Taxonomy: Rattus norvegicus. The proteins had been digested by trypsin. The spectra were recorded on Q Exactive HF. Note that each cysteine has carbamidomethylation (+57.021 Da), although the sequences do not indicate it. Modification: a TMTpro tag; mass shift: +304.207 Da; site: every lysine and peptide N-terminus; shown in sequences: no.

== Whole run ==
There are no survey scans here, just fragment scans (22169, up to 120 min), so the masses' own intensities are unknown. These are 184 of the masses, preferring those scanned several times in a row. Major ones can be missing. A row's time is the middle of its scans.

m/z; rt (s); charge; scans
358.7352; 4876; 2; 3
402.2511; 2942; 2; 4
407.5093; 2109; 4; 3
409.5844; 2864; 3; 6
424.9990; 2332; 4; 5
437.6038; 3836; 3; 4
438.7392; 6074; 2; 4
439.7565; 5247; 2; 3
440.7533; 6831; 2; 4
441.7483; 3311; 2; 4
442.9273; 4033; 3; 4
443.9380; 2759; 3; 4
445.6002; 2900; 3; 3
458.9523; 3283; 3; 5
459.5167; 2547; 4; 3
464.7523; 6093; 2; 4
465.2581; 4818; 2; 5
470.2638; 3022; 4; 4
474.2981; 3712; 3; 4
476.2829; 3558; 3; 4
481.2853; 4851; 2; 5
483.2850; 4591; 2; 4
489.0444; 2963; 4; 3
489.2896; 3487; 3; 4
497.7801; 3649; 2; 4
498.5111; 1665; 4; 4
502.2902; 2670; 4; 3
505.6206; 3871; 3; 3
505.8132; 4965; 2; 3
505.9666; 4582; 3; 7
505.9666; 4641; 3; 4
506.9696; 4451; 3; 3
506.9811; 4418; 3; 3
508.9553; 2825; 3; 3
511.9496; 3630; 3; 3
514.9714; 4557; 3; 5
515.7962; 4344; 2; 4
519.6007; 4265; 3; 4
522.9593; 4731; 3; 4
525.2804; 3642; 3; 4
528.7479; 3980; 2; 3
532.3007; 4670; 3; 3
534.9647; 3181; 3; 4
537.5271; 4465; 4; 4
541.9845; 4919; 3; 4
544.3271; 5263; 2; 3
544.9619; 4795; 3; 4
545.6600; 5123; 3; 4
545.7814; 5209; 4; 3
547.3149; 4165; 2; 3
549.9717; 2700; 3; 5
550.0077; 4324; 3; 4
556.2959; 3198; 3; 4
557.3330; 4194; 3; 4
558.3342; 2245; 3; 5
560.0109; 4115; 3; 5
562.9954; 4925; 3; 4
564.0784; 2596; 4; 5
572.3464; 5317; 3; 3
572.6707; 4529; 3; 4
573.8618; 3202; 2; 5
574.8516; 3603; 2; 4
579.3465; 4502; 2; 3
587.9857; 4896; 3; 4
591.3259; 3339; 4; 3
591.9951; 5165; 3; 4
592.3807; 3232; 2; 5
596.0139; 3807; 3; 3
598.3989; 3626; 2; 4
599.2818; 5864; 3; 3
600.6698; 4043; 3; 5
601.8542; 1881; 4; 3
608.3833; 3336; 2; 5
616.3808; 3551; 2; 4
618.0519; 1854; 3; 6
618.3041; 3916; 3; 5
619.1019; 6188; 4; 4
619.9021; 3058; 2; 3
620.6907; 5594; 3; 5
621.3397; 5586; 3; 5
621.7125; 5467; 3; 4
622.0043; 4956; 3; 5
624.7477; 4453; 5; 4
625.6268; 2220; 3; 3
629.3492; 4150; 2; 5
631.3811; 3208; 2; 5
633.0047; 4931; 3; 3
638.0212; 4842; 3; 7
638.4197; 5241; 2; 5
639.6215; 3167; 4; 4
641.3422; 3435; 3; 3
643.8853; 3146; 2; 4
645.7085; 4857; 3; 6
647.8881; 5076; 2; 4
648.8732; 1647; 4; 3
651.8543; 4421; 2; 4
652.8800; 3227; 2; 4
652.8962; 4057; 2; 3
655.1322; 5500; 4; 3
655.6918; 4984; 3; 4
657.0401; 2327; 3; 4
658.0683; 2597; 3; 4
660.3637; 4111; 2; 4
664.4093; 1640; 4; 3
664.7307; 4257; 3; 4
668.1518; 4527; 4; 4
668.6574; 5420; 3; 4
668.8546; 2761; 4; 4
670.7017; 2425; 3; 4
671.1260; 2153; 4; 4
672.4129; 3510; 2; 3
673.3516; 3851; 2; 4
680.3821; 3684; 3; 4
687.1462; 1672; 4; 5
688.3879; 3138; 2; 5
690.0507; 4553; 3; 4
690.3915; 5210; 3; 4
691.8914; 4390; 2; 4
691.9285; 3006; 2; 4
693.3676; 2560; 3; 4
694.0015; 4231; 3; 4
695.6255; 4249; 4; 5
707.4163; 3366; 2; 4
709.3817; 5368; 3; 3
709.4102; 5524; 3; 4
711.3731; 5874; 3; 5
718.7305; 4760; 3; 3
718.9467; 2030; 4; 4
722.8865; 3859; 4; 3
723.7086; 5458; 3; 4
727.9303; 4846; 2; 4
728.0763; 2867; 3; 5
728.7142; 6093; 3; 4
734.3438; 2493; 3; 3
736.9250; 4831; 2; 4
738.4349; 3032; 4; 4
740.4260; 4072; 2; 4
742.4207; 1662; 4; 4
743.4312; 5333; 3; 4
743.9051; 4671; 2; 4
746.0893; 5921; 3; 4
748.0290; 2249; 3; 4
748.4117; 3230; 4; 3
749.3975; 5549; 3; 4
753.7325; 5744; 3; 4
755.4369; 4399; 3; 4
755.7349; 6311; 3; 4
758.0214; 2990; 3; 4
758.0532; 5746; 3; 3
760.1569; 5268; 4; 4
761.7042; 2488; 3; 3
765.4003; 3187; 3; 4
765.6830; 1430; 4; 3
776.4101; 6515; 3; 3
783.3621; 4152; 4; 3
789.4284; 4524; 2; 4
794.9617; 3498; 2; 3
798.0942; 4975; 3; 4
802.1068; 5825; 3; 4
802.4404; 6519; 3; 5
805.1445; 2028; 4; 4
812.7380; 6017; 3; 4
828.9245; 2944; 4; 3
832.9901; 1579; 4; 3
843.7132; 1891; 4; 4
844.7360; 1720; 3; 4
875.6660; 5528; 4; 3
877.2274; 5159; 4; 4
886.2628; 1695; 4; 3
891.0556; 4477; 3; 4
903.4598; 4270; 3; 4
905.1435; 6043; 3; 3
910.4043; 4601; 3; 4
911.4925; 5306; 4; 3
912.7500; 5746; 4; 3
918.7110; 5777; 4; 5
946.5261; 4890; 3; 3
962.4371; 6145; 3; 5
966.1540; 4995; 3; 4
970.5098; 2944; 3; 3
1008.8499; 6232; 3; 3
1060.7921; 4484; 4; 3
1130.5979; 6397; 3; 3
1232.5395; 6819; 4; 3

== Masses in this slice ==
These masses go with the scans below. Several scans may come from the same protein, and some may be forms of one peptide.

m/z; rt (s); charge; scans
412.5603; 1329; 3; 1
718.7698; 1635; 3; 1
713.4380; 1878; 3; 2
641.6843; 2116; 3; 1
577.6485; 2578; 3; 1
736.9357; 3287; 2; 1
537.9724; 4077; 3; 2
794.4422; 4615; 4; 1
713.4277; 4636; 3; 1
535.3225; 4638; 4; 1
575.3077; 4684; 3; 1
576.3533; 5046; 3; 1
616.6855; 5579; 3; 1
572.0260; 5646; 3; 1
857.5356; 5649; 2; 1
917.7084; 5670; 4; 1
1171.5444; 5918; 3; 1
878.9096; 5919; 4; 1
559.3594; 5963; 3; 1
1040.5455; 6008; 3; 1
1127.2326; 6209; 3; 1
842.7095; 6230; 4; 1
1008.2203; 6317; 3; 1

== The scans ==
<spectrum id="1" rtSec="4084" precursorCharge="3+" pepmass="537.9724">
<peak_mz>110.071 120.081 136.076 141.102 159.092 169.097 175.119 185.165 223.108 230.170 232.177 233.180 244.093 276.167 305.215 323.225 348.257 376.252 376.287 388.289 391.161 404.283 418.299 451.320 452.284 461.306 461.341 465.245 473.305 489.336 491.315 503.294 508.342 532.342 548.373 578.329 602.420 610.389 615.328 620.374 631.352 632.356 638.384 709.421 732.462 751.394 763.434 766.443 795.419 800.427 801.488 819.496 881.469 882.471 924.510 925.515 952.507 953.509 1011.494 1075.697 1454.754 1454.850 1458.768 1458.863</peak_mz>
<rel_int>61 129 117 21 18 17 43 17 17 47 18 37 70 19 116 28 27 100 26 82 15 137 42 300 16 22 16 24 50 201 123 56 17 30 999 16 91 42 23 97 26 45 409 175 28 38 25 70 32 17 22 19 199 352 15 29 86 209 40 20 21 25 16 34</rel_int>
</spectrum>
Explained peaks: 136.076 -> imm. Y | 175.119 -> y1 | 276.167 -> y2 | 305.215 -> tag ion | 348.257 -> a1 | 376.252 -> b1 | 461.341 -> a2 | 489.336 -> b2 | 503.294 -> y4 | 602.420 -> b3 | 631.352 -> y5
ID: ALIESYQNLTR (probable)
Source protein: Abl interactor 1 (Abi1, Q9QZM5)
Probable co-eluting peptide: VSFAGDAIPK (3+), giving 451.320 -> y1 | 491.315 -> b2 | 548.373 -> y2 | 638.384 -> b3 | 709.421 -> b4 | 766.443 -> b5 | 881.469 -> b6 | 952.507 -> b7

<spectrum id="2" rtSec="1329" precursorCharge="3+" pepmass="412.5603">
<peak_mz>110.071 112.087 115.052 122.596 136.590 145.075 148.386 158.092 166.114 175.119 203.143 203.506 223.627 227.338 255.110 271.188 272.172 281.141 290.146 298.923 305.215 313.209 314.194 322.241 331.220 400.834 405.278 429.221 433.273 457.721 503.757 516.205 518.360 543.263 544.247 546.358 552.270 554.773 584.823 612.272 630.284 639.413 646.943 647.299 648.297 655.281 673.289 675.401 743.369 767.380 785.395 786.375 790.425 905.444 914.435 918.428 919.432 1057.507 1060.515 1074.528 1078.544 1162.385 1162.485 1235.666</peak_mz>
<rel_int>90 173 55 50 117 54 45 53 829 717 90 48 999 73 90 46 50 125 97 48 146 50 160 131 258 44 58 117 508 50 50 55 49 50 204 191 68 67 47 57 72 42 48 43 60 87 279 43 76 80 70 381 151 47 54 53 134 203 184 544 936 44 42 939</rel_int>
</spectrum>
Explained peaks: 112.087 -> imm. R-NH3 | 158.092 -> y1-NH3 | 166.114 -> y2(2+) | 175.119 -> y1 | 223.627 -> y3(2+) | 281.141 -> y4(2+) | 305.215 -> tag ion | 313.209 -> y2-H2O | 314.194 -> y2-NH3 | 331.220 -> y2 | 405.278 -> a1 | 429.221 -> y3-NH3 | 433.273 -> b1 | 516.205 -> internal EDDR | 518.360 -> a2 | 543.263 -> y4-H2O | 544.247 -> y4-NH3 | 546.358 -> b2 | 673.289 -> y5-NH3 | 675.401 -> b3 | 785.395 -> y6-H2O | 786.375 -> y6-NH3 | 790.425 -> b4 | 1235.666 -> p
ID: QLEDDRR (confident)
Source protein: Paralemmin-1 (Palm, Q920Q0)

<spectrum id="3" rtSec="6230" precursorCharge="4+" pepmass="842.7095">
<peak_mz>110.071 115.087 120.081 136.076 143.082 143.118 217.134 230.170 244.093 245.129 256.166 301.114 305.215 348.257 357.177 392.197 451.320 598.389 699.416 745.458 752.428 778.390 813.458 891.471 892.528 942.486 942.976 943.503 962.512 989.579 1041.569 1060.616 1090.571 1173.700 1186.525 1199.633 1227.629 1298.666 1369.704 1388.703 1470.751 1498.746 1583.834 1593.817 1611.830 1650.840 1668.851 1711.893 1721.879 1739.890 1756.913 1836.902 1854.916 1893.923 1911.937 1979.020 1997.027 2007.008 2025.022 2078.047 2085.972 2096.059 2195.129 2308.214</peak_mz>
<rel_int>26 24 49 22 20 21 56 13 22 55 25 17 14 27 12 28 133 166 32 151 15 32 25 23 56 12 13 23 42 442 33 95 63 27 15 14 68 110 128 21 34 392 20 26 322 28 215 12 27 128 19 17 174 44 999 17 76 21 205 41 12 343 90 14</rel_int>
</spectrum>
Explained peaks: 110.071 -> imm. H | 115.087 -> internal AA-CO | 120.081 -> imm. F | 143.082 -> internal AA | 217.134 -> internal PF-CO | 244.093 -> internal GAD | 245.129 -> internal PF | 301.114 -> internal GADG | 305.215 -> tag ion | 357.177 -> internal IGAD | 392.197 -> internal PFF | 451.320 -> y1 | 598.389 -> y2 | 745.458 -> y3 | 778.390 -> b4 | 891.471 -> b5 | 892.528 -> y4 | 962.512 -> b6 | 989.579 -> y5 | 1060.616 -> y6 | 1090.571 -> b7 | 1173.700 -> y7 | 1199.633 -> a8 | 1227.629 -> b8 | 1298.666 -> b9 | 1369.704 -> b10 | 1470.751 -> a11 | 1498.746 -> b11 | 1583.834 -> a12 | 1593.817 -> b12-H2O | 1611.830 -> b12 | 1650.840 -> b13-H2O | 1668.851 -> b13 | 1711.893 -> a14 | 1721.879 -> b14-H2O | 1739.890 -> b14 | 1836.902 -> b15-H2O | 1854.916 -> b15 | 1893.923 -> b16-H2O | 1911.937 -> b16 | 1997.027 -> a17 | 2007.008 -> b17-H2O | 2025.022 -> b17 | 2078.047 -> b18-H2O | 2096.059 -> b18 | 2195.129 -> b19 | 2308.214 -> b20
ID: ESQELAQHAAEIGADGIAVIAPFFFK (confident)
Source protein: N-acetylneuraminate lyase (Npl, Q66H59)

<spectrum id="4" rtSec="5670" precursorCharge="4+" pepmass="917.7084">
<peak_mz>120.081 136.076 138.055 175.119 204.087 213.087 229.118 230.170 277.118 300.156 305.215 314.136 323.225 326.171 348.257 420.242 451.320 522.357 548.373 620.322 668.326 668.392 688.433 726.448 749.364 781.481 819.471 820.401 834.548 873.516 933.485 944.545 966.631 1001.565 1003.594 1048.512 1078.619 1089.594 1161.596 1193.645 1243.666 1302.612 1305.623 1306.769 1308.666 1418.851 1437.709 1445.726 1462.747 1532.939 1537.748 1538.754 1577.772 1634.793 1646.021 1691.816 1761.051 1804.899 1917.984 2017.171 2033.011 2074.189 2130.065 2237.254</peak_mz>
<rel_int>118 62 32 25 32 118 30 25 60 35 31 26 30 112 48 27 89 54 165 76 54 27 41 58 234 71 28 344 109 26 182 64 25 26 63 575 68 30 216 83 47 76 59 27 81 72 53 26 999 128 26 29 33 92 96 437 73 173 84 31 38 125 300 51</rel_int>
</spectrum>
Explained peaks: 120.081 -> imm. F | 175.119 -> y1 | 213.087 -> internal PD | 229.118 -> internal LD | 277.118 -> internal FE | 300.156 -> internal ALD | 305.215 -> tag ion | 314.136 -> internal TPD | 326.171 -> internal PDL | 420.242 -> b1 | 620.322 -> b3 | 749.364 -> b4 | 820.401 -> b5 | 834.548 -> y5 | 933.485 -> b6 | 1048.512 -> b7 | 1078.619 -> y7 | 1161.596 -> b8 | 1193.645 -> y8 | 1308.666 -> b9 | 1437.709 -> b10 | 1445.726 -> y11-NH3 | 1462.747 -> y11 | 1538.754 -> b11 | 1577.772 -> y12 | 1634.793 -> y13 | 1691.816 -> y14 | 1804.899 -> y15 | 1917.984 -> y16 | 2033.011 -> y17 | 2130.065 -> y18
ID: DAEEALDIFETPDLIGGDPGDDEDLGGKR (confident)
Source protein: Voltage-gated potassium channel KCNC2 (Kcnc2, P22462)

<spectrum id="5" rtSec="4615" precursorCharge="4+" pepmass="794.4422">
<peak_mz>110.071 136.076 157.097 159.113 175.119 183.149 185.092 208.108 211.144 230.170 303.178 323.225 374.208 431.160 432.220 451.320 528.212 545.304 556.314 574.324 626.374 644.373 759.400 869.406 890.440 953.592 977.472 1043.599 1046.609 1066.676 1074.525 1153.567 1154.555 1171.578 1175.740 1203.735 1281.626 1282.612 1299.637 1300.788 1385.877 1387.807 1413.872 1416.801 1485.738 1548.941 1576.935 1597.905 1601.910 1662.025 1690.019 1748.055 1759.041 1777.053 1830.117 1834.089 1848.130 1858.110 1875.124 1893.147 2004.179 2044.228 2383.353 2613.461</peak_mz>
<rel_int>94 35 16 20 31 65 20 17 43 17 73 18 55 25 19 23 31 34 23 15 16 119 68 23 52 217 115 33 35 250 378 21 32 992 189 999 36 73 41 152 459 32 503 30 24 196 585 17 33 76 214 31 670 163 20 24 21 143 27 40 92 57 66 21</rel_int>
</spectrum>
Explained peaks: 110.071 -> imm. H | 136.076 -> imm. Y | 157.097 -> internal PS-CO | 175.119 -> y1 | 183.149 -> internal PI-CO | 185.092 -> internal PS | 211.144 -> internal PI | 303.178 -> y2 | 374.208 -> internal PIY | 431.160 -> internal PSMD | 432.220 -> y3 | 528.212 -> internal PPSMD | 545.304 -> y4 | 574.324 -> internal PIYIS | 644.373 -> y5 | 759.400 -> y6 | 890.440 -> y7 | 953.592 -> b3 | 977.472 -> y8 | 1066.676 -> b4 | 1074.525 -> y9 | 1153.567 -> y10-H2O | 1154.555 -> y10-NH3 | 1171.578 -> y10 | 1175.740 -> a5 | 1203.735 -> b5 | 1281.626 -> y11-H2O | 1282.612 -> y11-NH3 | 1299.637 -> y11 | 1300.788 -> b6 | 1385.877 -> a7 | 1413.872 -> b7 | 1485.738 -> y13 | 1548.941 -> a8 | 1576.935 -> b8 | 1662.025 -> a9 | 1690.019 -> b9 | 1759.041 -> b10-H2O | 1777.053 -> b10 | 1858.110 -> b11-H2O | 2004.179 -> b12
ID: KTDLHPIYISVQPPSMDVLEQR (confident)
Source protein: Guanylate kinase (Guk1, A6HEY0)

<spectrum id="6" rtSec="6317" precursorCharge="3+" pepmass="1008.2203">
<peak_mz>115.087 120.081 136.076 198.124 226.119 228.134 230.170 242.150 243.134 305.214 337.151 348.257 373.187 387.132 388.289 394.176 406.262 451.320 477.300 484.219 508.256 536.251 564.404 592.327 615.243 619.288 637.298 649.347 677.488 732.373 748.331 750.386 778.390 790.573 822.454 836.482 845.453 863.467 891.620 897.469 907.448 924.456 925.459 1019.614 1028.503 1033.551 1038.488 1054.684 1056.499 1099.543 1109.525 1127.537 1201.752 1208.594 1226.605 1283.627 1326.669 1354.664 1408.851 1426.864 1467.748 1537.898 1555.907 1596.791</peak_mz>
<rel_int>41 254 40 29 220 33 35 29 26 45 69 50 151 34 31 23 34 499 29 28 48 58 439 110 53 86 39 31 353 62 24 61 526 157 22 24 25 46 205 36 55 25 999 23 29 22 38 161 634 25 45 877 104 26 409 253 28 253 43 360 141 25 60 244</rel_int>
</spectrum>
Explained peaks: 120.081 -> imm. F | 136.076 -> imm. Y | 198.124 -> internal PQ-CO | 226.119 -> internal PQ | 228.134 -> internal AVG | 242.150 -> internal GAI | 243.134 -> internal IE | 305.214 -> tag ion | 373.187 -> internal PQF | 406.262 -> b1 | 451.320 -> y1 | 477.300 -> b2 | 536.251 -> internal PQFY | 564.404 -> y2 | 592.327 -> b3 | 637.298 -> internal PQFYT | 649.347 -> b4 | 677.488 -> y3 | 750.386 -> internal PQFYTL | 778.390 -> b5 | 790.573 -> y4 | 891.620 -> y5 | 897.469 -> a6 | 907.448 -> b6-H2O | 925.459 -> b6 | 1028.503 -> a7 | 1038.488 -> b7-H2O | 1054.684 -> y6 | 1056.499 -> b7 | 1099.543 -> a8 | 1109.525 -> b8-H2O | 1127.537 -> b8 | 1201.752 -> y7 | 1208.594 -> b9-H2O | 1226.605 -> b9 | 1283.627 -> b10 | 1326.669 -> a11 | 1354.664 -> b11 | 1408.851 -> y9-H2O | 1426.864 -> y9 | 1467.748 -> b12 | 1537.898 -> y10-H2O | 1555.907 -> y10 | 1596.791 -> b13
ID: TADGEFMAVGAIEPQFYTLLLK (confident)
Source protein: Alpha-methylacyl-CoA racemase (Amacr, P70473)

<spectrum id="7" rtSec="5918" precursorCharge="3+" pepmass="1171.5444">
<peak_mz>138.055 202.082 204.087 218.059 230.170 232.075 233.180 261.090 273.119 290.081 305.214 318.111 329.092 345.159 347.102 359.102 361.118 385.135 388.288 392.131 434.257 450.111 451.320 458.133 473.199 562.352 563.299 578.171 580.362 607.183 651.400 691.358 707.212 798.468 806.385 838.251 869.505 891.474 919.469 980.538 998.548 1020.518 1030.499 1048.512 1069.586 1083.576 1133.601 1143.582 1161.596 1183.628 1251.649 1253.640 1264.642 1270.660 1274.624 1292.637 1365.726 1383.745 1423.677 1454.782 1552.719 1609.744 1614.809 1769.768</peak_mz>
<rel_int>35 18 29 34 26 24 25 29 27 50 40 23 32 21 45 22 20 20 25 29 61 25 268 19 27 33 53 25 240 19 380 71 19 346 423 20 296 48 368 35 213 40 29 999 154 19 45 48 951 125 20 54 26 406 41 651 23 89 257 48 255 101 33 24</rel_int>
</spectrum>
Explained peaks: 202.082 -> internal SN | 218.059 -> internal GC | 232.075 -> internal CA | 261.090 -> internal ME | 273.119 -> internal SNA | 290.081 -> internal CE | 305.214 -> tag ion | 318.111 -> internal MEG | 329.092 -> internal EGC-H2O | 345.159 -> internal CAI | 347.102 -> internal EGC | 361.118 -> internal ECA | 392.131 -> internal MME | 434.257 -> b1 | 450.111 -> internal CEC | 451.320 -> y1 | 562.352 -> y2-H2O | 563.299 -> b2 | 580.362 -> y2 | 651.400 -> y3 | 691.358 -> b3 | 798.468 -> y4 | 806.385 -> b4 | 869.505 -> y5 | 891.474 -> a5 | 919.469 -> b5 | 980.538 -> y6-H2O | 998.548 -> y6 | 1020.518 -> a6 | 1030.499 -> b6-H2O | 1048.512 -> b6 | 1069.586 -> y7 | 1133.601 -> a7 | 1143.582 -> b7-H2O | 1161.596 -> b7 | 1183.628 -> y8 | 1253.640 -> y9-NH3 | 1264.642 -> a8 | 1270.660 -> y9 | 1274.624 -> b8-H2O | 1292.637 -> b8 | 1365.726 -> y10-H2O | 1383.745 -> y10 | 1423.677 -> b9 | 1454.782 -> y11 | 1552.719 -> b10 | 1609.744 -> b11 | 1614.809 -> y12 | 1769.768 -> b12
ID: EEQDIEIMMEGCECAISNAEAFAEK (confident)
Source protein: Exocyst complex component 1 (Exoc1, A0A8I5ZLJ5)

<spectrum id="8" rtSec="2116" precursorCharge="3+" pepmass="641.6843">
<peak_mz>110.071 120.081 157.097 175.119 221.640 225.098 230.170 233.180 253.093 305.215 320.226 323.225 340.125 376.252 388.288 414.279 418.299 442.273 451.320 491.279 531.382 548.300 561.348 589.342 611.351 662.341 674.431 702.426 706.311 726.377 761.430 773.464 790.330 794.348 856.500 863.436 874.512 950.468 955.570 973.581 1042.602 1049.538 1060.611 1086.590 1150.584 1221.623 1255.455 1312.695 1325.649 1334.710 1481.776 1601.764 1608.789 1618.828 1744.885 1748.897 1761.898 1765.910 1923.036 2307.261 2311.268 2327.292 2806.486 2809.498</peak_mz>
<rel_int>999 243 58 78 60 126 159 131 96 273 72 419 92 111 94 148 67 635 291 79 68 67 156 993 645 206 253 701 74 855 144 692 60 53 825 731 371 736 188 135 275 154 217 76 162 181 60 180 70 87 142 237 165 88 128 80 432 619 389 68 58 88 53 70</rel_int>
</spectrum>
Explained peaks: 110.071 -> imm. H | 120.081 -> imm. F | 221.640 -> b1(2+) | 225.098 -> internal SH | 253.093 -> internal HD | 305.215 -> tag ion | 340.125 -> internal SHD | 414.279 -> a1 | 442.273 -> b1 | 451.320 -> y1 | 561.348 -> a2 | 589.342 -> b2 | 611.351 -> y2 | 674.431 -> a3 | 702.426 -> b3 | 726.377 -> y3 | 773.464 -> b4 | 856.500 -> b5-H2O | 863.436 -> y4 | 874.512 -> b5 | 950.468 -> y5 | 955.570 -> b6-H2O | 973.581 -> b6 | 1042.602 -> b7-H2O | 1049.538 -> y6 | 1060.611 -> b7 | 1150.584 -> y7 | 1221.623 -> y8 | 1312.695 -> b9 | 1334.710 -> y9 | 1481.776 -> y10 | 1923.036 -> p
ID: HFIATVSHDCK (confident)
Source protein: DNA topoisomerase (Top3b, D4A9Z2)

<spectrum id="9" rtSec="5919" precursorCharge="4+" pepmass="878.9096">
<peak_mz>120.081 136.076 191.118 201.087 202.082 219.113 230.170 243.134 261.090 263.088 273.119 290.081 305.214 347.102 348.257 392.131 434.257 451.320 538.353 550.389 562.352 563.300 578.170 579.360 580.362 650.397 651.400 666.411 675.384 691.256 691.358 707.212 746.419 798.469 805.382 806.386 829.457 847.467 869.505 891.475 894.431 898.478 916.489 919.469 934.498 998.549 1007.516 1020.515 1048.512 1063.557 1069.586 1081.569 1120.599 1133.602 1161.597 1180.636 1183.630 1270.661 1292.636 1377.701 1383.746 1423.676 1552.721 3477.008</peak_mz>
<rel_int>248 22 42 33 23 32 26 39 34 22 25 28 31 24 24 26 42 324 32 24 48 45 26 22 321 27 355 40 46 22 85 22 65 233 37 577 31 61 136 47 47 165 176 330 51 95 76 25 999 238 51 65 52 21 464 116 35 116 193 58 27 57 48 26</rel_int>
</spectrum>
The same neutral mass as scan 7, at another charge and at about the same time. Shared peaks include scan 7's y3, y4, y5, y6, y7, y8, y9 and y10.
Explained peaks: 120.081 -> imm. F | 191.118 -> internal AF-CO | 201.087 -> internal AE | 202.082 -> internal SN | 219.113 -> internal AF | 243.134 -> internal IE | 261.090 -> internal ME | 263.088 -> internal MM | 273.119 -> internal SNA | 290.081 -> internal CE | 305.214 -> tag ion | 347.102 -> internal EGC | 392.131 -> internal MME | 434.257 -> b1 | 451.320 -> y1 | 562.352 -> y2-H2O | 563.300 -> b2 | 580.362 -> y2 | 651.400 -> y3 | 691.358 -> b3 | 798.469 -> y4 | 806.386 -> b4 | 869.505 -> y5 | 891.475 -> a5 | 919.469 -> b5 | 998.549 -> y6 | 1020.515 -> a6 | 1048.512 -> b6 | 1069.586 -> y7 | 1133.602 -> a7 | 1161.597 -> b7 | 1183.630 -> y8 | 1270.661 -> y9 | 1292.636 -> b8 | 1383.746 -> y10 | 1423.676 -> b9 | 1552.721 -> b10
ID: EEQDIEIMMEGCECAISNAEAFAEK (confident)
Source protein: Exocyst complex component 1 (Exoc1, A0A8I5ZLJ5)

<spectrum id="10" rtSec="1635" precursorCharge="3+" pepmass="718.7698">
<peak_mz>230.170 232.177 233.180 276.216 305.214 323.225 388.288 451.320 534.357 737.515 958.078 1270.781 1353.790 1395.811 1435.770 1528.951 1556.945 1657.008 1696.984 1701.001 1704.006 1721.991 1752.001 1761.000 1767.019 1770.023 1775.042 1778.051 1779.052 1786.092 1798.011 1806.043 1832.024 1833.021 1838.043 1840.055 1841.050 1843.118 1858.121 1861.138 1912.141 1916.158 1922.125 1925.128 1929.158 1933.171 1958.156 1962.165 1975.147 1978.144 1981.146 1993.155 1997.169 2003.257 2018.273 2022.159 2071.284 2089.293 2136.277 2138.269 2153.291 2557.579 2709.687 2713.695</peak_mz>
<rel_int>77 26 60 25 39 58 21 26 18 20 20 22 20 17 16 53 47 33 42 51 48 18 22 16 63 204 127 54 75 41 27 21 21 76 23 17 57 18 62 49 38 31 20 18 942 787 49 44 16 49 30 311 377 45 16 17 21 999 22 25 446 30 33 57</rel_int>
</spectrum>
Explained peaks: 305.214 -> tag ion | 451.320 -> y1 | 534.357 -> y2-CH4SO | 737.515 -> b1 | 1353.790 -> y6-CH4SO | 1528.951 -> a5 | 1556.945 -> b5 | 1704.006 -> b6
ID: KKEEEM[+15.9949]K (probable)
Source protein: Protein Hook homolog 3 (Hook3, A0A8I5ZWS4)

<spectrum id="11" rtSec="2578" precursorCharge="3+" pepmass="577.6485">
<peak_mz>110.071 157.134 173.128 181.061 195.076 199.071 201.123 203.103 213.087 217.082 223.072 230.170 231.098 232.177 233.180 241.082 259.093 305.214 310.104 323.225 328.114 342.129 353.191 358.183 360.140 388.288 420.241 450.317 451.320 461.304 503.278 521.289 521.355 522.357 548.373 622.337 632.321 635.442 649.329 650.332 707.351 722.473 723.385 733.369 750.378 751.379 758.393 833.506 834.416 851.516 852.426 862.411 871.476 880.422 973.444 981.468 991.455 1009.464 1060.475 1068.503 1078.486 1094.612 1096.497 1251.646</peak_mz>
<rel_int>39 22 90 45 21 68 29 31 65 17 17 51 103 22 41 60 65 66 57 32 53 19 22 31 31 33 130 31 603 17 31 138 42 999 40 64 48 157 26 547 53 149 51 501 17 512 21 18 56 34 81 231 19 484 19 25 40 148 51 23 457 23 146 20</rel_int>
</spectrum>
Explained peaks: 173.128 -> internal SL-CO | 199.071 -> internal ES-H2O | 201.123 -> internal SL | 203.103 -> internal TE-CO | 213.087 -> internal TE-H2O | 217.082 -> internal ES | 231.098 -> internal TE | 241.082 -> internal EE-H2O | 259.093 -> internal EE | 305.214 -> tag ion | 342.129 -> internal ETE-H2O | 360.140 -> internal ETE | 420.241 -> b1 | 451.320 -> y1 | 503.278 -> b2-H2O | 521.289 -> b2 | 522.357 -> y2 | 622.337 -> a3 | 632.321 -> b3-H2O | 635.442 -> y3 | 650.332 -> b3 | 722.473 -> y4 | 723.385 -> a4 | 733.369 -> b4-H2O | 751.379 -> b4 | 833.506 -> y5-H2O | 851.516 -> y5 | 852.426 -> a5 | 862.411 -> b5-H2O | 880.422 -> b5 | 981.468 -> a6 | 991.455 -> b6-H2O | 1009.464 -> b6 | 1068.503 -> a7 | 1078.486 -> b7-H2O | 1096.497 -> b7
ID: N[+0.9840]TETEESLAK (confident)
Source protein: Guanylate kinase (Guk1, A6HEY0)

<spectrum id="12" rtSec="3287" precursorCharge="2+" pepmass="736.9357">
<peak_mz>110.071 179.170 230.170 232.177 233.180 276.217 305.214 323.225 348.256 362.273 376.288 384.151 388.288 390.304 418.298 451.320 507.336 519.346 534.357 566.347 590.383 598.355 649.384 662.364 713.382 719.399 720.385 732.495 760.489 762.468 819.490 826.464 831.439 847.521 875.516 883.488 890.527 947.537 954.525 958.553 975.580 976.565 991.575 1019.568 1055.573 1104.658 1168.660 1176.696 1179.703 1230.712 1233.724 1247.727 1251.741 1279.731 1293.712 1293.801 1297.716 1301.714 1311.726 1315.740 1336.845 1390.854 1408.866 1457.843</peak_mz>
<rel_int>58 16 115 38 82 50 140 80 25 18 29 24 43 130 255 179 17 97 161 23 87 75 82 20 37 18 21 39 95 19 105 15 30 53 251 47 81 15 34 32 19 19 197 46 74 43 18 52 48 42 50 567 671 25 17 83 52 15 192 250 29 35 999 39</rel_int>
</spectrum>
Explained peaks: 305.214 -> tag ion | 390.304 -> a1 | 418.298 -> b1 | 451.320 -> y1 | 519.346 -> b2 | 534.357 -> y2-CH4SO | 590.383 -> b3 | 598.355 -> y2 | 649.384 -> y3-CH4SO | 713.382 -> y3 | 732.495 -> a5 | 760.489 -> b5 | 762.468 -> y4-CH4SO | 819.490 -> y5-CH4SO | 826.464 -> y4 | 847.521 -> a6 | 875.516 -> b6 | 883.488 -> y5 | 890.527 -> y6-CH4SO | 954.525 -> y6 | 958.553 -> b7-CH4SO | 991.575 -> y7-CH4SO | 1055.573 -> y7
ID: ITAGLDM[+15.9949]K (confident)
Source protein: T-complex protein 1 subunit beta (Cct2, Q5XIM9)

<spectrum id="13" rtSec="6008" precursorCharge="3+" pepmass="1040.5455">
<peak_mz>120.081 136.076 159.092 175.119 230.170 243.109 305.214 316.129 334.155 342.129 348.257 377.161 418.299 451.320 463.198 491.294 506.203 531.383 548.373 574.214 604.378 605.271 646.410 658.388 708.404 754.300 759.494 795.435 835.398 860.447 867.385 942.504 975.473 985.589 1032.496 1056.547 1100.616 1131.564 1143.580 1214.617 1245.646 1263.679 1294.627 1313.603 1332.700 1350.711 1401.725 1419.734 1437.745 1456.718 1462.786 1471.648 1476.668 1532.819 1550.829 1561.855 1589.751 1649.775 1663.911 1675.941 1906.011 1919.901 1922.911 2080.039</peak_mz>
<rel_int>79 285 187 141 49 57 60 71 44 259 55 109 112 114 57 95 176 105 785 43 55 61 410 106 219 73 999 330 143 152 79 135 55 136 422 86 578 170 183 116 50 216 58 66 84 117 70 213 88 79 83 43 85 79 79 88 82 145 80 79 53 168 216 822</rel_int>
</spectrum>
Explained peaks: 120.081 -> imm. F | 136.076 -> imm. Y | 243.109 -> internal NQ | 305.214 -> tag ion | 342.129 -> internal PED | 418.299 -> b1 | 451.320 -> y1 | 531.383 -> b2 | 548.373 -> y2 | 646.410 -> b3 | 708.404 -> y3 | 759.494 -> b4 | 795.435 -> y4 | 942.504 -> y5 | 985.589 -> b6 | 1056.547 -> y6 | 1100.616 -> b7 | 1143.580 -> y7 | 1214.617 -> y8 | 1263.679 -> b8 | 1332.700 -> b9-H2O | 1350.711 -> b9 | 1419.734 -> b10-H2O | 1437.745 -> b10 | 1456.718 -> y10 | 1532.819 -> b11-H2O | 1550.829 -> b11 | 1663.911 -> b12 | 1906.011 -> b14
ID: LIDLPEDYSSLINQASNFSCPK (confident)
Source protein: E3 ubiquitin-protein ligase (Ubr2, D5MTH0)

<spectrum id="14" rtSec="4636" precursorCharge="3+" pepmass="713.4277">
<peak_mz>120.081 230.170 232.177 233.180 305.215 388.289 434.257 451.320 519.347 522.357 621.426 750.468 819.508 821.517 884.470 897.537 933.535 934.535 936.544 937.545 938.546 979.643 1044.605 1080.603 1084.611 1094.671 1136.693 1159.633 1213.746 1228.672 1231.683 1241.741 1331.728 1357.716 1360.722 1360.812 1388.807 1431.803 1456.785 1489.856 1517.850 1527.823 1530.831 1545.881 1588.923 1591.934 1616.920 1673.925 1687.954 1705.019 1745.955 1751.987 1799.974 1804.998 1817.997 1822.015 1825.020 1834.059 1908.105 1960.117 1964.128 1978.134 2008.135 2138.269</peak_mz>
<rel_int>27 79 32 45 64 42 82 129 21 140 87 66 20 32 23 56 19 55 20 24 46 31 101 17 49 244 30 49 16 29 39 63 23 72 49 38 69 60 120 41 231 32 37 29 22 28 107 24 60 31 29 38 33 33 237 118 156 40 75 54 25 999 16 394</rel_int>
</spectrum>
Explained peaks: 120.081 -> imm. F | 305.215 -> tag ion | 434.257 -> b1 | 451.320 -> y1 | 519.347 -> a2 | 522.357 -> y2 | 621.426 -> y3 | 750.468 -> y4 | 897.537 -> y5 | 979.643 -> b3 | 1044.605 -> y6 | 1094.671 -> b4 | 1159.633 -> y7 | 1213.746 -> a5 | 1241.741 -> b5 | 1360.812 -> a6 | 1388.807 -> b6 | 1489.856 -> a7 | 1517.850 -> b7 | 1588.923 -> a8 | 1591.934 -> y8 | 1616.920 -> b8 | 1687.954 -> b9 | 1705.019 -> y9 | 2138.269 -> p
ID: EIKDFFEVAK (confident)
Source protein: Exocyst complex component 1 (Exoc1, A0A8I5ZLJ5)

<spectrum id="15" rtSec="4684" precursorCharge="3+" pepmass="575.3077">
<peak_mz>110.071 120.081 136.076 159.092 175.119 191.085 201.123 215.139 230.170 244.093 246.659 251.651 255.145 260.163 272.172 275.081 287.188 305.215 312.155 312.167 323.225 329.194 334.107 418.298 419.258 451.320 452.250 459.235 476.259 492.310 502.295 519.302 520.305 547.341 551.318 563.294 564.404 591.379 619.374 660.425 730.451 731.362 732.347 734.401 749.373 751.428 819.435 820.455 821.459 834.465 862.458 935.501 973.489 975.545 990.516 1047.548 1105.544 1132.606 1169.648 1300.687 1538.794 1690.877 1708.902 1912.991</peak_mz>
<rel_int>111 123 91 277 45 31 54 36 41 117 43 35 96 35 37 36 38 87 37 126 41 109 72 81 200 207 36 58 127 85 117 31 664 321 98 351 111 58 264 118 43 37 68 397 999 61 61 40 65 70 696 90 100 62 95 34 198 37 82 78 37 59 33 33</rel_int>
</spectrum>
Explained peaks: 120.081 -> imm. F | 159.092 -> imm. W | 175.119 -> y1 | 201.123 -> internal TV | 244.093 -> internal DQ | 255.145 -> y2-NH3 | 272.172 -> y2 | 305.215 -> tag ion | 312.167 -> y3-NH3 | 329.194 -> y3 | 419.258 -> b1 | 459.235 -> y4-NH3 | 476.259 -> y4 | 492.310 -> a2 | 502.295 -> b2-H2O | 520.305 -> b2 | 563.294 -> y5 | 591.379 -> a3 | 619.374 -> b3 | 731.362 -> y6-H2O | 732.347 -> y6-NH3 | 734.401 -> b4 | 749.373 -> y6 | 834.465 -> a5 | 862.458 -> b5 | 973.489 -> y8-NH3 | 975.545 -> b6 | 990.516 -> y8 | 1105.544 -> y9
ID: NTVDQIWSFGPR (confident)
Source protein: Elongation factor-like GTPase 1 (Efl1, A6JCK4)

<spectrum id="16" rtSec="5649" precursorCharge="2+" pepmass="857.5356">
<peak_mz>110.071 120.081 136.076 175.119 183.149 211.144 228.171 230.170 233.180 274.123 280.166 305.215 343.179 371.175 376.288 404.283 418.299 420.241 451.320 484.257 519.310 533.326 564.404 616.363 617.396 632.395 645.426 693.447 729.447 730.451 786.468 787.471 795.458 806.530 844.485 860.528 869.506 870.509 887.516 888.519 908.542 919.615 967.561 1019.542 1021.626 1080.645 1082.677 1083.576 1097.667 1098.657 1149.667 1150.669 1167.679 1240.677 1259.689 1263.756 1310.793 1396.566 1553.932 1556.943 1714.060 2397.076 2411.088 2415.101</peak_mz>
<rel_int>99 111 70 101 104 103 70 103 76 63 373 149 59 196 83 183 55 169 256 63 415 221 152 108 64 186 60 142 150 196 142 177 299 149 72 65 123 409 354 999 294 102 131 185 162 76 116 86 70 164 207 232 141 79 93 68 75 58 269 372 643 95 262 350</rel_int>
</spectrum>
Explained peaks: 136.076 -> imm. Y | 305.215 -> tag ion | 376.288 -> a1 | 404.283 -> b1 | 451.320 -> y1 | 533.326 -> b2 | 564.404 -> y2 | 632.395 -> b3 | 693.447 -> y3 | 795.458 -> b4 | 806.530 -> y4 | 908.542 -> b5 | 919.615 -> y5 | 1021.626 -> b6 | 1082.677 -> y6 | 1150.669 -> b7 | 1263.756 -> b8 | 1310.793 -> y8 | 1714.060 -> p
ID: VEVYLLELK (confident)
Source protein: Ubiquitin carboxyl-terminal hydrolase 4 (Usp4, B2GUZ1)

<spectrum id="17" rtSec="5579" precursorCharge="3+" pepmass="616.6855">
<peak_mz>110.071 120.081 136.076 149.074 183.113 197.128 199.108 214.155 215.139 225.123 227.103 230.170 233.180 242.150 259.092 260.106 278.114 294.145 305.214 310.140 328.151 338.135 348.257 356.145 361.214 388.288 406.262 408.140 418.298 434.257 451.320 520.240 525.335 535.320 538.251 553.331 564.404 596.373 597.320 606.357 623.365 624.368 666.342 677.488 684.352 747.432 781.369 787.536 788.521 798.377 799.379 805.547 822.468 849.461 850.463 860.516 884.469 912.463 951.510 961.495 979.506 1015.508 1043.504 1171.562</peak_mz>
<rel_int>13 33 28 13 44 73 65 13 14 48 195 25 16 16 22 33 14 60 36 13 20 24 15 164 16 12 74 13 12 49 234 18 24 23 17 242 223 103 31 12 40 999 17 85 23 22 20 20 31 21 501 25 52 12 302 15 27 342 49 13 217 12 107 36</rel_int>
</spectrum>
Explained peaks: 136.076 -> imm. Y | 305.214 -> tag ion | 406.262 -> a1 | 434.257 -> b1 | 451.320 -> y1 | 525.335 -> y6(2+) | 564.404 -> y2 | 597.320 -> b2 | 666.342 -> b3-H2O | 677.488 -> y3 | 684.352 -> b3 | 781.369 -> b4-H2O | 787.536 -> y4-H2O | 788.521 -> y4-NH3 | 799.379 -> b4 | 805.547 -> y4 | 884.469 -> a5 | 912.463 -> b5 | 1015.508 -> a6 | 1043.504 -> b6 | 1171.562 -> b7
ID: EYSDLMQLLK (confident)
Source protein: Dual 3',5'-cyclic-AMP and -GMP phosphodiesterase 11A (Pde11a, Q8VID6)

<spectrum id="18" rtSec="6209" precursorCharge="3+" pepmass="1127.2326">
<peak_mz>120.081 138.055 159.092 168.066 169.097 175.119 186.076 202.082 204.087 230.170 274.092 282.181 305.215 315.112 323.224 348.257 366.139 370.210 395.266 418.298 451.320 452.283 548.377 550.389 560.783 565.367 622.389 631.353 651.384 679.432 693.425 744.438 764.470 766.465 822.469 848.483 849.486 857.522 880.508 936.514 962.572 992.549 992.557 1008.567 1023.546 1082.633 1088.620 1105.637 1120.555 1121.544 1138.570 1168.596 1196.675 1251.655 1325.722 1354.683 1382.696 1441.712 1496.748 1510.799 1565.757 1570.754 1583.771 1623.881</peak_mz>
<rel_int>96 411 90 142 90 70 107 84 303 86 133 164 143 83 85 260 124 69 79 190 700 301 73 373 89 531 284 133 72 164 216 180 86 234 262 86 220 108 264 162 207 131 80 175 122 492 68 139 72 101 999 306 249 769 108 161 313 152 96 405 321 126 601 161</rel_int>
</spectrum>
Explained peaks: 120.081 -> imm. F | 159.092 -> imm. W | 202.082 -> internal NS | 305.215 -> tag ion | 418.298 -> b1 | 451.320 -> y1 | 550.389 -> y2 | 565.367 -> b2 | 679.432 -> y3 | 693.425 -> b3 | 766.465 -> y4 | 822.469 -> b4 | 880.508 -> y5 | 936.514 -> b5 | 1008.567 -> y6 | 1023.546 -> b6 | 1120.555 -> b7-H2O | 1138.570 -> b7 | 1168.596 -> y7 | 1251.655 -> b8 | 1354.683 -> y8 | 1382.696 -> b9 | 1441.712 -> y9 | 1496.748 -> b10 | 1565.757 -> b11-H2O | 1570.754 -> y10 | 1583.771 -> b11
ID: LFQENSDIMNSLIESWCQNSEVK (confident)
Source protein: E3 ubiquitin-protein ligase (Ubr2, D5MTH0)

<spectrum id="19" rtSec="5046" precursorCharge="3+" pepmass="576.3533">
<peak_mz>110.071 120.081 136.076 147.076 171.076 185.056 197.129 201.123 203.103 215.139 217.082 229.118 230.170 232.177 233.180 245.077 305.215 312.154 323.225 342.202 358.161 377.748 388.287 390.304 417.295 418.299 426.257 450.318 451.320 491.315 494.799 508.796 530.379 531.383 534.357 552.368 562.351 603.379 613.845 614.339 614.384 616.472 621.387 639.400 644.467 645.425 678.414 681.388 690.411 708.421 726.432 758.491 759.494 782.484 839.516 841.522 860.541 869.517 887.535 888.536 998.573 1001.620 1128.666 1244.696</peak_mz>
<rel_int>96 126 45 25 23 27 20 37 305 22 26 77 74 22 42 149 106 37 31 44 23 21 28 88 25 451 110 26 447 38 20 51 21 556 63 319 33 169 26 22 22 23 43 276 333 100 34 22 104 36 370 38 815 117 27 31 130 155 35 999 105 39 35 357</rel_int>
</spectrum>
Explained peaks: 201.123 -> internal LS | 217.082 -> internal DE-CO | 229.118 -> internal LD | 245.077 -> internal DE | 305.215 -> tag ion | 342.202 -> internal LLD | 358.161 -> internal LDE | 390.304 -> a1 | 418.299 -> b1 | 451.320 -> y1 | 531.383 -> b2 | 534.357 -> y2-H2O | 552.368 -> y2 | 616.472 -> a3 | 621.387 -> y3-H2O | 639.400 -> y3 | 644.467 -> b3 | 708.421 -> y4-H2O | 726.432 -> y4 | 759.494 -> b4 | 839.516 -> y5 | 860.541 -> a5 | 888.536 -> b5 | 1001.620 -> b6
ID: ILLDELSSTK (confident)
Source protein: Protein prenyltransferase alpha subunit repeat containing 1 (Ptar1, D3ZWG9)

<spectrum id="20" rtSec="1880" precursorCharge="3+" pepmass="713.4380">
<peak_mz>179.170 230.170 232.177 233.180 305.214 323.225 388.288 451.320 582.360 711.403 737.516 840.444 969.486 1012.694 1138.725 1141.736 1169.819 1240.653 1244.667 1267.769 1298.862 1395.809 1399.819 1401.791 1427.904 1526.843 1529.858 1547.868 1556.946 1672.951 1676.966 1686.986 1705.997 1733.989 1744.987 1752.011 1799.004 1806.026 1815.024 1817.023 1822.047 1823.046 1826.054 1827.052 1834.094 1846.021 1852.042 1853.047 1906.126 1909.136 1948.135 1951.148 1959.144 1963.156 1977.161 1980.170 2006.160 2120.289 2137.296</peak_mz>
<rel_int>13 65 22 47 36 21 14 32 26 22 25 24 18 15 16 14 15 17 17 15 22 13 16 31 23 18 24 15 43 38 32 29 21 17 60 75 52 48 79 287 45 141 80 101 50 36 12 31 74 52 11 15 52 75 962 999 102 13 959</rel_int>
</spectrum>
Relative to scan 10, this peptide measures about 16.00 Da lighter. Recurring here: that scan's b1, b5 and y1.
Explained peaks: 305.214 -> tag ion | 451.320 -> y1 | 582.360 -> y2 | 711.403 -> y3 | 737.516 -> b1 | 840.444 -> y4 | 969.486 -> y5 | 1169.819 -> b2 | 1298.862 -> b3 | 1401.791 -> y6 | 1427.904 -> b4 | 1556.946 -> b5
ID: KKEEEMK (probable)
Source protein: Protein Hook homolog 3 (Hook3, A0A8I5ZWS4)

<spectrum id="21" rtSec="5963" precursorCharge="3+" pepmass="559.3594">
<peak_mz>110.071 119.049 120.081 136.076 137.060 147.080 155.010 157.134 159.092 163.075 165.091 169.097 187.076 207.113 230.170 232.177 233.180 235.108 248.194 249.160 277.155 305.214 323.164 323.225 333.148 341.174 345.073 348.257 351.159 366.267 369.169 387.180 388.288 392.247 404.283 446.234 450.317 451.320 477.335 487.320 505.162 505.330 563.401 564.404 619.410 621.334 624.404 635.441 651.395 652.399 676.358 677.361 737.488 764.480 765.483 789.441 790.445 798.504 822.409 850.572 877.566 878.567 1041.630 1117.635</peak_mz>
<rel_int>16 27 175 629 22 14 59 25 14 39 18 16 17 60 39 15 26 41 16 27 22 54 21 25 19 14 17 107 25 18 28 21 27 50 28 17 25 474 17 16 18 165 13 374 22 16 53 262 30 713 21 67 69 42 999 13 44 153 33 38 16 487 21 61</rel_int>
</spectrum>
Explained peaks: 120.081 -> imm. F | 136.076 -> imm. Y | 207.113 -> internal YA-CO | 235.108 -> internal YA | 249.160 -> internal LY-CO | 277.155 -> internal LY | 305.214 -> tag ion | 392.247 -> b1 | 451.320 -> y1 | 477.335 -> a2 | 487.320 -> b2-H2O | 505.330 -> b2 | 564.404 -> y2 | 624.404 -> a3 | 635.441 -> y3 | 652.399 -> b3 | 737.488 -> a4 | 765.483 -> b4 | 798.504 -> y4 | 850.572 -> a5 | 878.567 -> b5 | 1041.630 -> b6
ID: SLFLLYALK (confident)
Source protein: Bifunctional apoptosis regulator (Bfar, Q5PQN2)

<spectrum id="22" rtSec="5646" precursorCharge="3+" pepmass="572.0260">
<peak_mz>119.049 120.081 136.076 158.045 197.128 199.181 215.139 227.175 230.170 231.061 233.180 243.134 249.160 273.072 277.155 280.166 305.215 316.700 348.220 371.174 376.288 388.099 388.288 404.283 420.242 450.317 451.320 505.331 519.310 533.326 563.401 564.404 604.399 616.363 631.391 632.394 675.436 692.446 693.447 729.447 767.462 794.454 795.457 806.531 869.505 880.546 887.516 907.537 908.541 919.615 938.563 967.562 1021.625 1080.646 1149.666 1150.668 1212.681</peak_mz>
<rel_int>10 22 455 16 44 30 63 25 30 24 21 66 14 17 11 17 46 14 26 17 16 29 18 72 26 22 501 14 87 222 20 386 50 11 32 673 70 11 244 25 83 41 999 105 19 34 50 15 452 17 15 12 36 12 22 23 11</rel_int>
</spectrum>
Same neutral mass as scan 16, in a different charge state and at about the same time. Shared peaks include scan 16's b5, b6, b7, y1, y2, y3, y4 and y5.
Explained peaks: 136.076 -> imm. Y | 199.181 -> internal LL-CO | 215.139 -> internal LE-CO | 227.175 -> internal LL | 243.134 -> internal LE | 249.160 -> internal YL-CO | 277.155 -> internal YL | 305.215 -> tag ion | 376.288 -> a1 | 404.283 -> b1 | 451.320 -> y1 | 505.331 -> a2 | 533.326 -> b2 | 564.404 -> y2 | 604.399 -> a3 | 632.394 -> b3 | 675.436 -> y3-H2O | 693.447 -> y3 | 767.462 -> a4 | 795.457 -> b4 | 806.531 -> y4 | 880.546 -> a5 | 908.541 -> b5 | 919.615 -> y5 | 1021.625 -> b6 | 1150.668 -> b7
ID: VEVYLLELK (confident)
Source protein: Ubiquitin carboxyl-terminal hydrolase 4 (Usp4, B2GUZ1)

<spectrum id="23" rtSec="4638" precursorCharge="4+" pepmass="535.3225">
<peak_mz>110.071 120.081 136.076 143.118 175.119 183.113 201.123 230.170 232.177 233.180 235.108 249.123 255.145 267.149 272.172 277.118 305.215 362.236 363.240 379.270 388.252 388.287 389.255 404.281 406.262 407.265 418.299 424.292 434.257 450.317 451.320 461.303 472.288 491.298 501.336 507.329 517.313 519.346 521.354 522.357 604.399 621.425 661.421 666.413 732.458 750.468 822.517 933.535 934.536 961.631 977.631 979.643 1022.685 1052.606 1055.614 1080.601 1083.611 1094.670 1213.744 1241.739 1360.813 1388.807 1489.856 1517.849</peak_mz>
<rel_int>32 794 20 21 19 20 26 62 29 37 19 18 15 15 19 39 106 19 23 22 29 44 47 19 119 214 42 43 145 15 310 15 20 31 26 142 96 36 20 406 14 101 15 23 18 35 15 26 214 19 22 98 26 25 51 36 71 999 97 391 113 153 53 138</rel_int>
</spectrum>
The same neutral mass as scan 14, at another charge and at about the same time. The peaks in common include scan 14's b4, b5, b6, b7, y1, y2, y3 and y4.
Explained peaks: 120.081 -> imm. F | 249.123 -> internal FE-CO | 277.118 -> internal FE | 305.215 -> tag ion | 406.262 -> a1 | 434.257 -> b1 | 451.320 -> y1 | 519.346 -> a2 | 522.357 -> y2 | 604.399 -> y3-NH3 | 621.425 -> y3 | 661.421 -> internal IKD | 732.458 -> y4-H2O | 750.468 -> y4 | 961.631 -> b3-H2O | 979.643 -> b3 | 1094.670 -> b4 | 1213.744 -> a5 | 1241.739 -> b5 | 1360.813 -> a6 | 1388.807 -> b6 | 1489.856 -> a7 | 1517.849 -> b7
ID: EIKDFFEVAK (confident)
Source protein: Exocyst complex component 1 (Exoc1, A0A8I5ZLJ5)

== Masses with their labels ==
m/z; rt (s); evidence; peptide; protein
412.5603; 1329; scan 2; QLEDDRR; Palm
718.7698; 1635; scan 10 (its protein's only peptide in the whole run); KKEEEM[+15.9949]K; Hook3 (rests on one peptide)
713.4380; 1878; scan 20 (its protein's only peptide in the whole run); KKEEEMK; Hook3 (rests on one peptide)
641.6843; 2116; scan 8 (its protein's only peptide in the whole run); HFIATVSHDCK; Top3b (rests on one peptide)
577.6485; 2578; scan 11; N[+0.9840]TETEESLAK; Guk1
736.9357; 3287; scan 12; ITAGLDM[+15.9949]K; Cct2
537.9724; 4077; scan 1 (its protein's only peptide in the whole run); ALIESYQNLTR; Abi1 (rests on one peptide)
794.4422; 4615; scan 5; KTDLHPIYISVQPPSMDVLEQR; Guk1
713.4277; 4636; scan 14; EIKDFFEVAK; Exoc1
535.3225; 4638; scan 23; EIKDFFEVAK; Exoc1
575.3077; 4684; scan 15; NTVDQIWSFGPR; Efl1
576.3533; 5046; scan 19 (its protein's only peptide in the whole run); ILLDELSSTK; Ptar1 (rests on one peptide)
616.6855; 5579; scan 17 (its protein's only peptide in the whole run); EYSDLMQLLK; Pde11a (rests on one peptide)
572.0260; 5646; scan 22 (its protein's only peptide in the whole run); VEVYLLELK; Usp4 (rests on one peptide)
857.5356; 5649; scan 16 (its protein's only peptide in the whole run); VEVYLLELK; Usp4 (rests on one peptide)
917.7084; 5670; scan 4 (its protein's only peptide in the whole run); DAEEALDIFETPDLIGGDPGDDEDLGGKR; Kcnc2 (rests on one peptide)
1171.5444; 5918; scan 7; EEQDIEIMMEGCECAISNAEAFAEK; Exoc1
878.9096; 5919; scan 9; EEQDIEIMMEGCECAISNAEAFAEK; Exoc1
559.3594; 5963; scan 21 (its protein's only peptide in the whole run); SLFLLYALK; Bfar (rests on one peptide)
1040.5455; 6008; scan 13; LIDLPEDYSSLINQASNFSCPK; Ubr2
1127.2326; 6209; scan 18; LFQENSDIMNSLIESWCQNSEVK; Ubr2
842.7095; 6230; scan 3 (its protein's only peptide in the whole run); ESQELAQHAAEIGADGIAVIAPFFFK; Npl (rests on one peptide)
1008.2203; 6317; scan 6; TADGEFMAVGAIEPQFYTLLLK; Amacr

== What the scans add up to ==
- Scans 5 and 11: 2 peptides of Guanylate kinase (Guk1, A6HEY0). These scans cover residues 133-154 and 159-168 of its 219 residues.
- Scans 7, 9, 14 and 23: 2 peptides of Exocyst complex component 1 (Exoc1, A0A8I5ZLJ5). These scans cover residues 174-198 and 446-455 of its 919 residues.
- Scans 13 and 18: 2 peptides of E3 ubiquitin-protein ligase (Ubr2, D5MTH0). These scans cover residues 1559-1581 and 1600-1621 of its 1755 residues.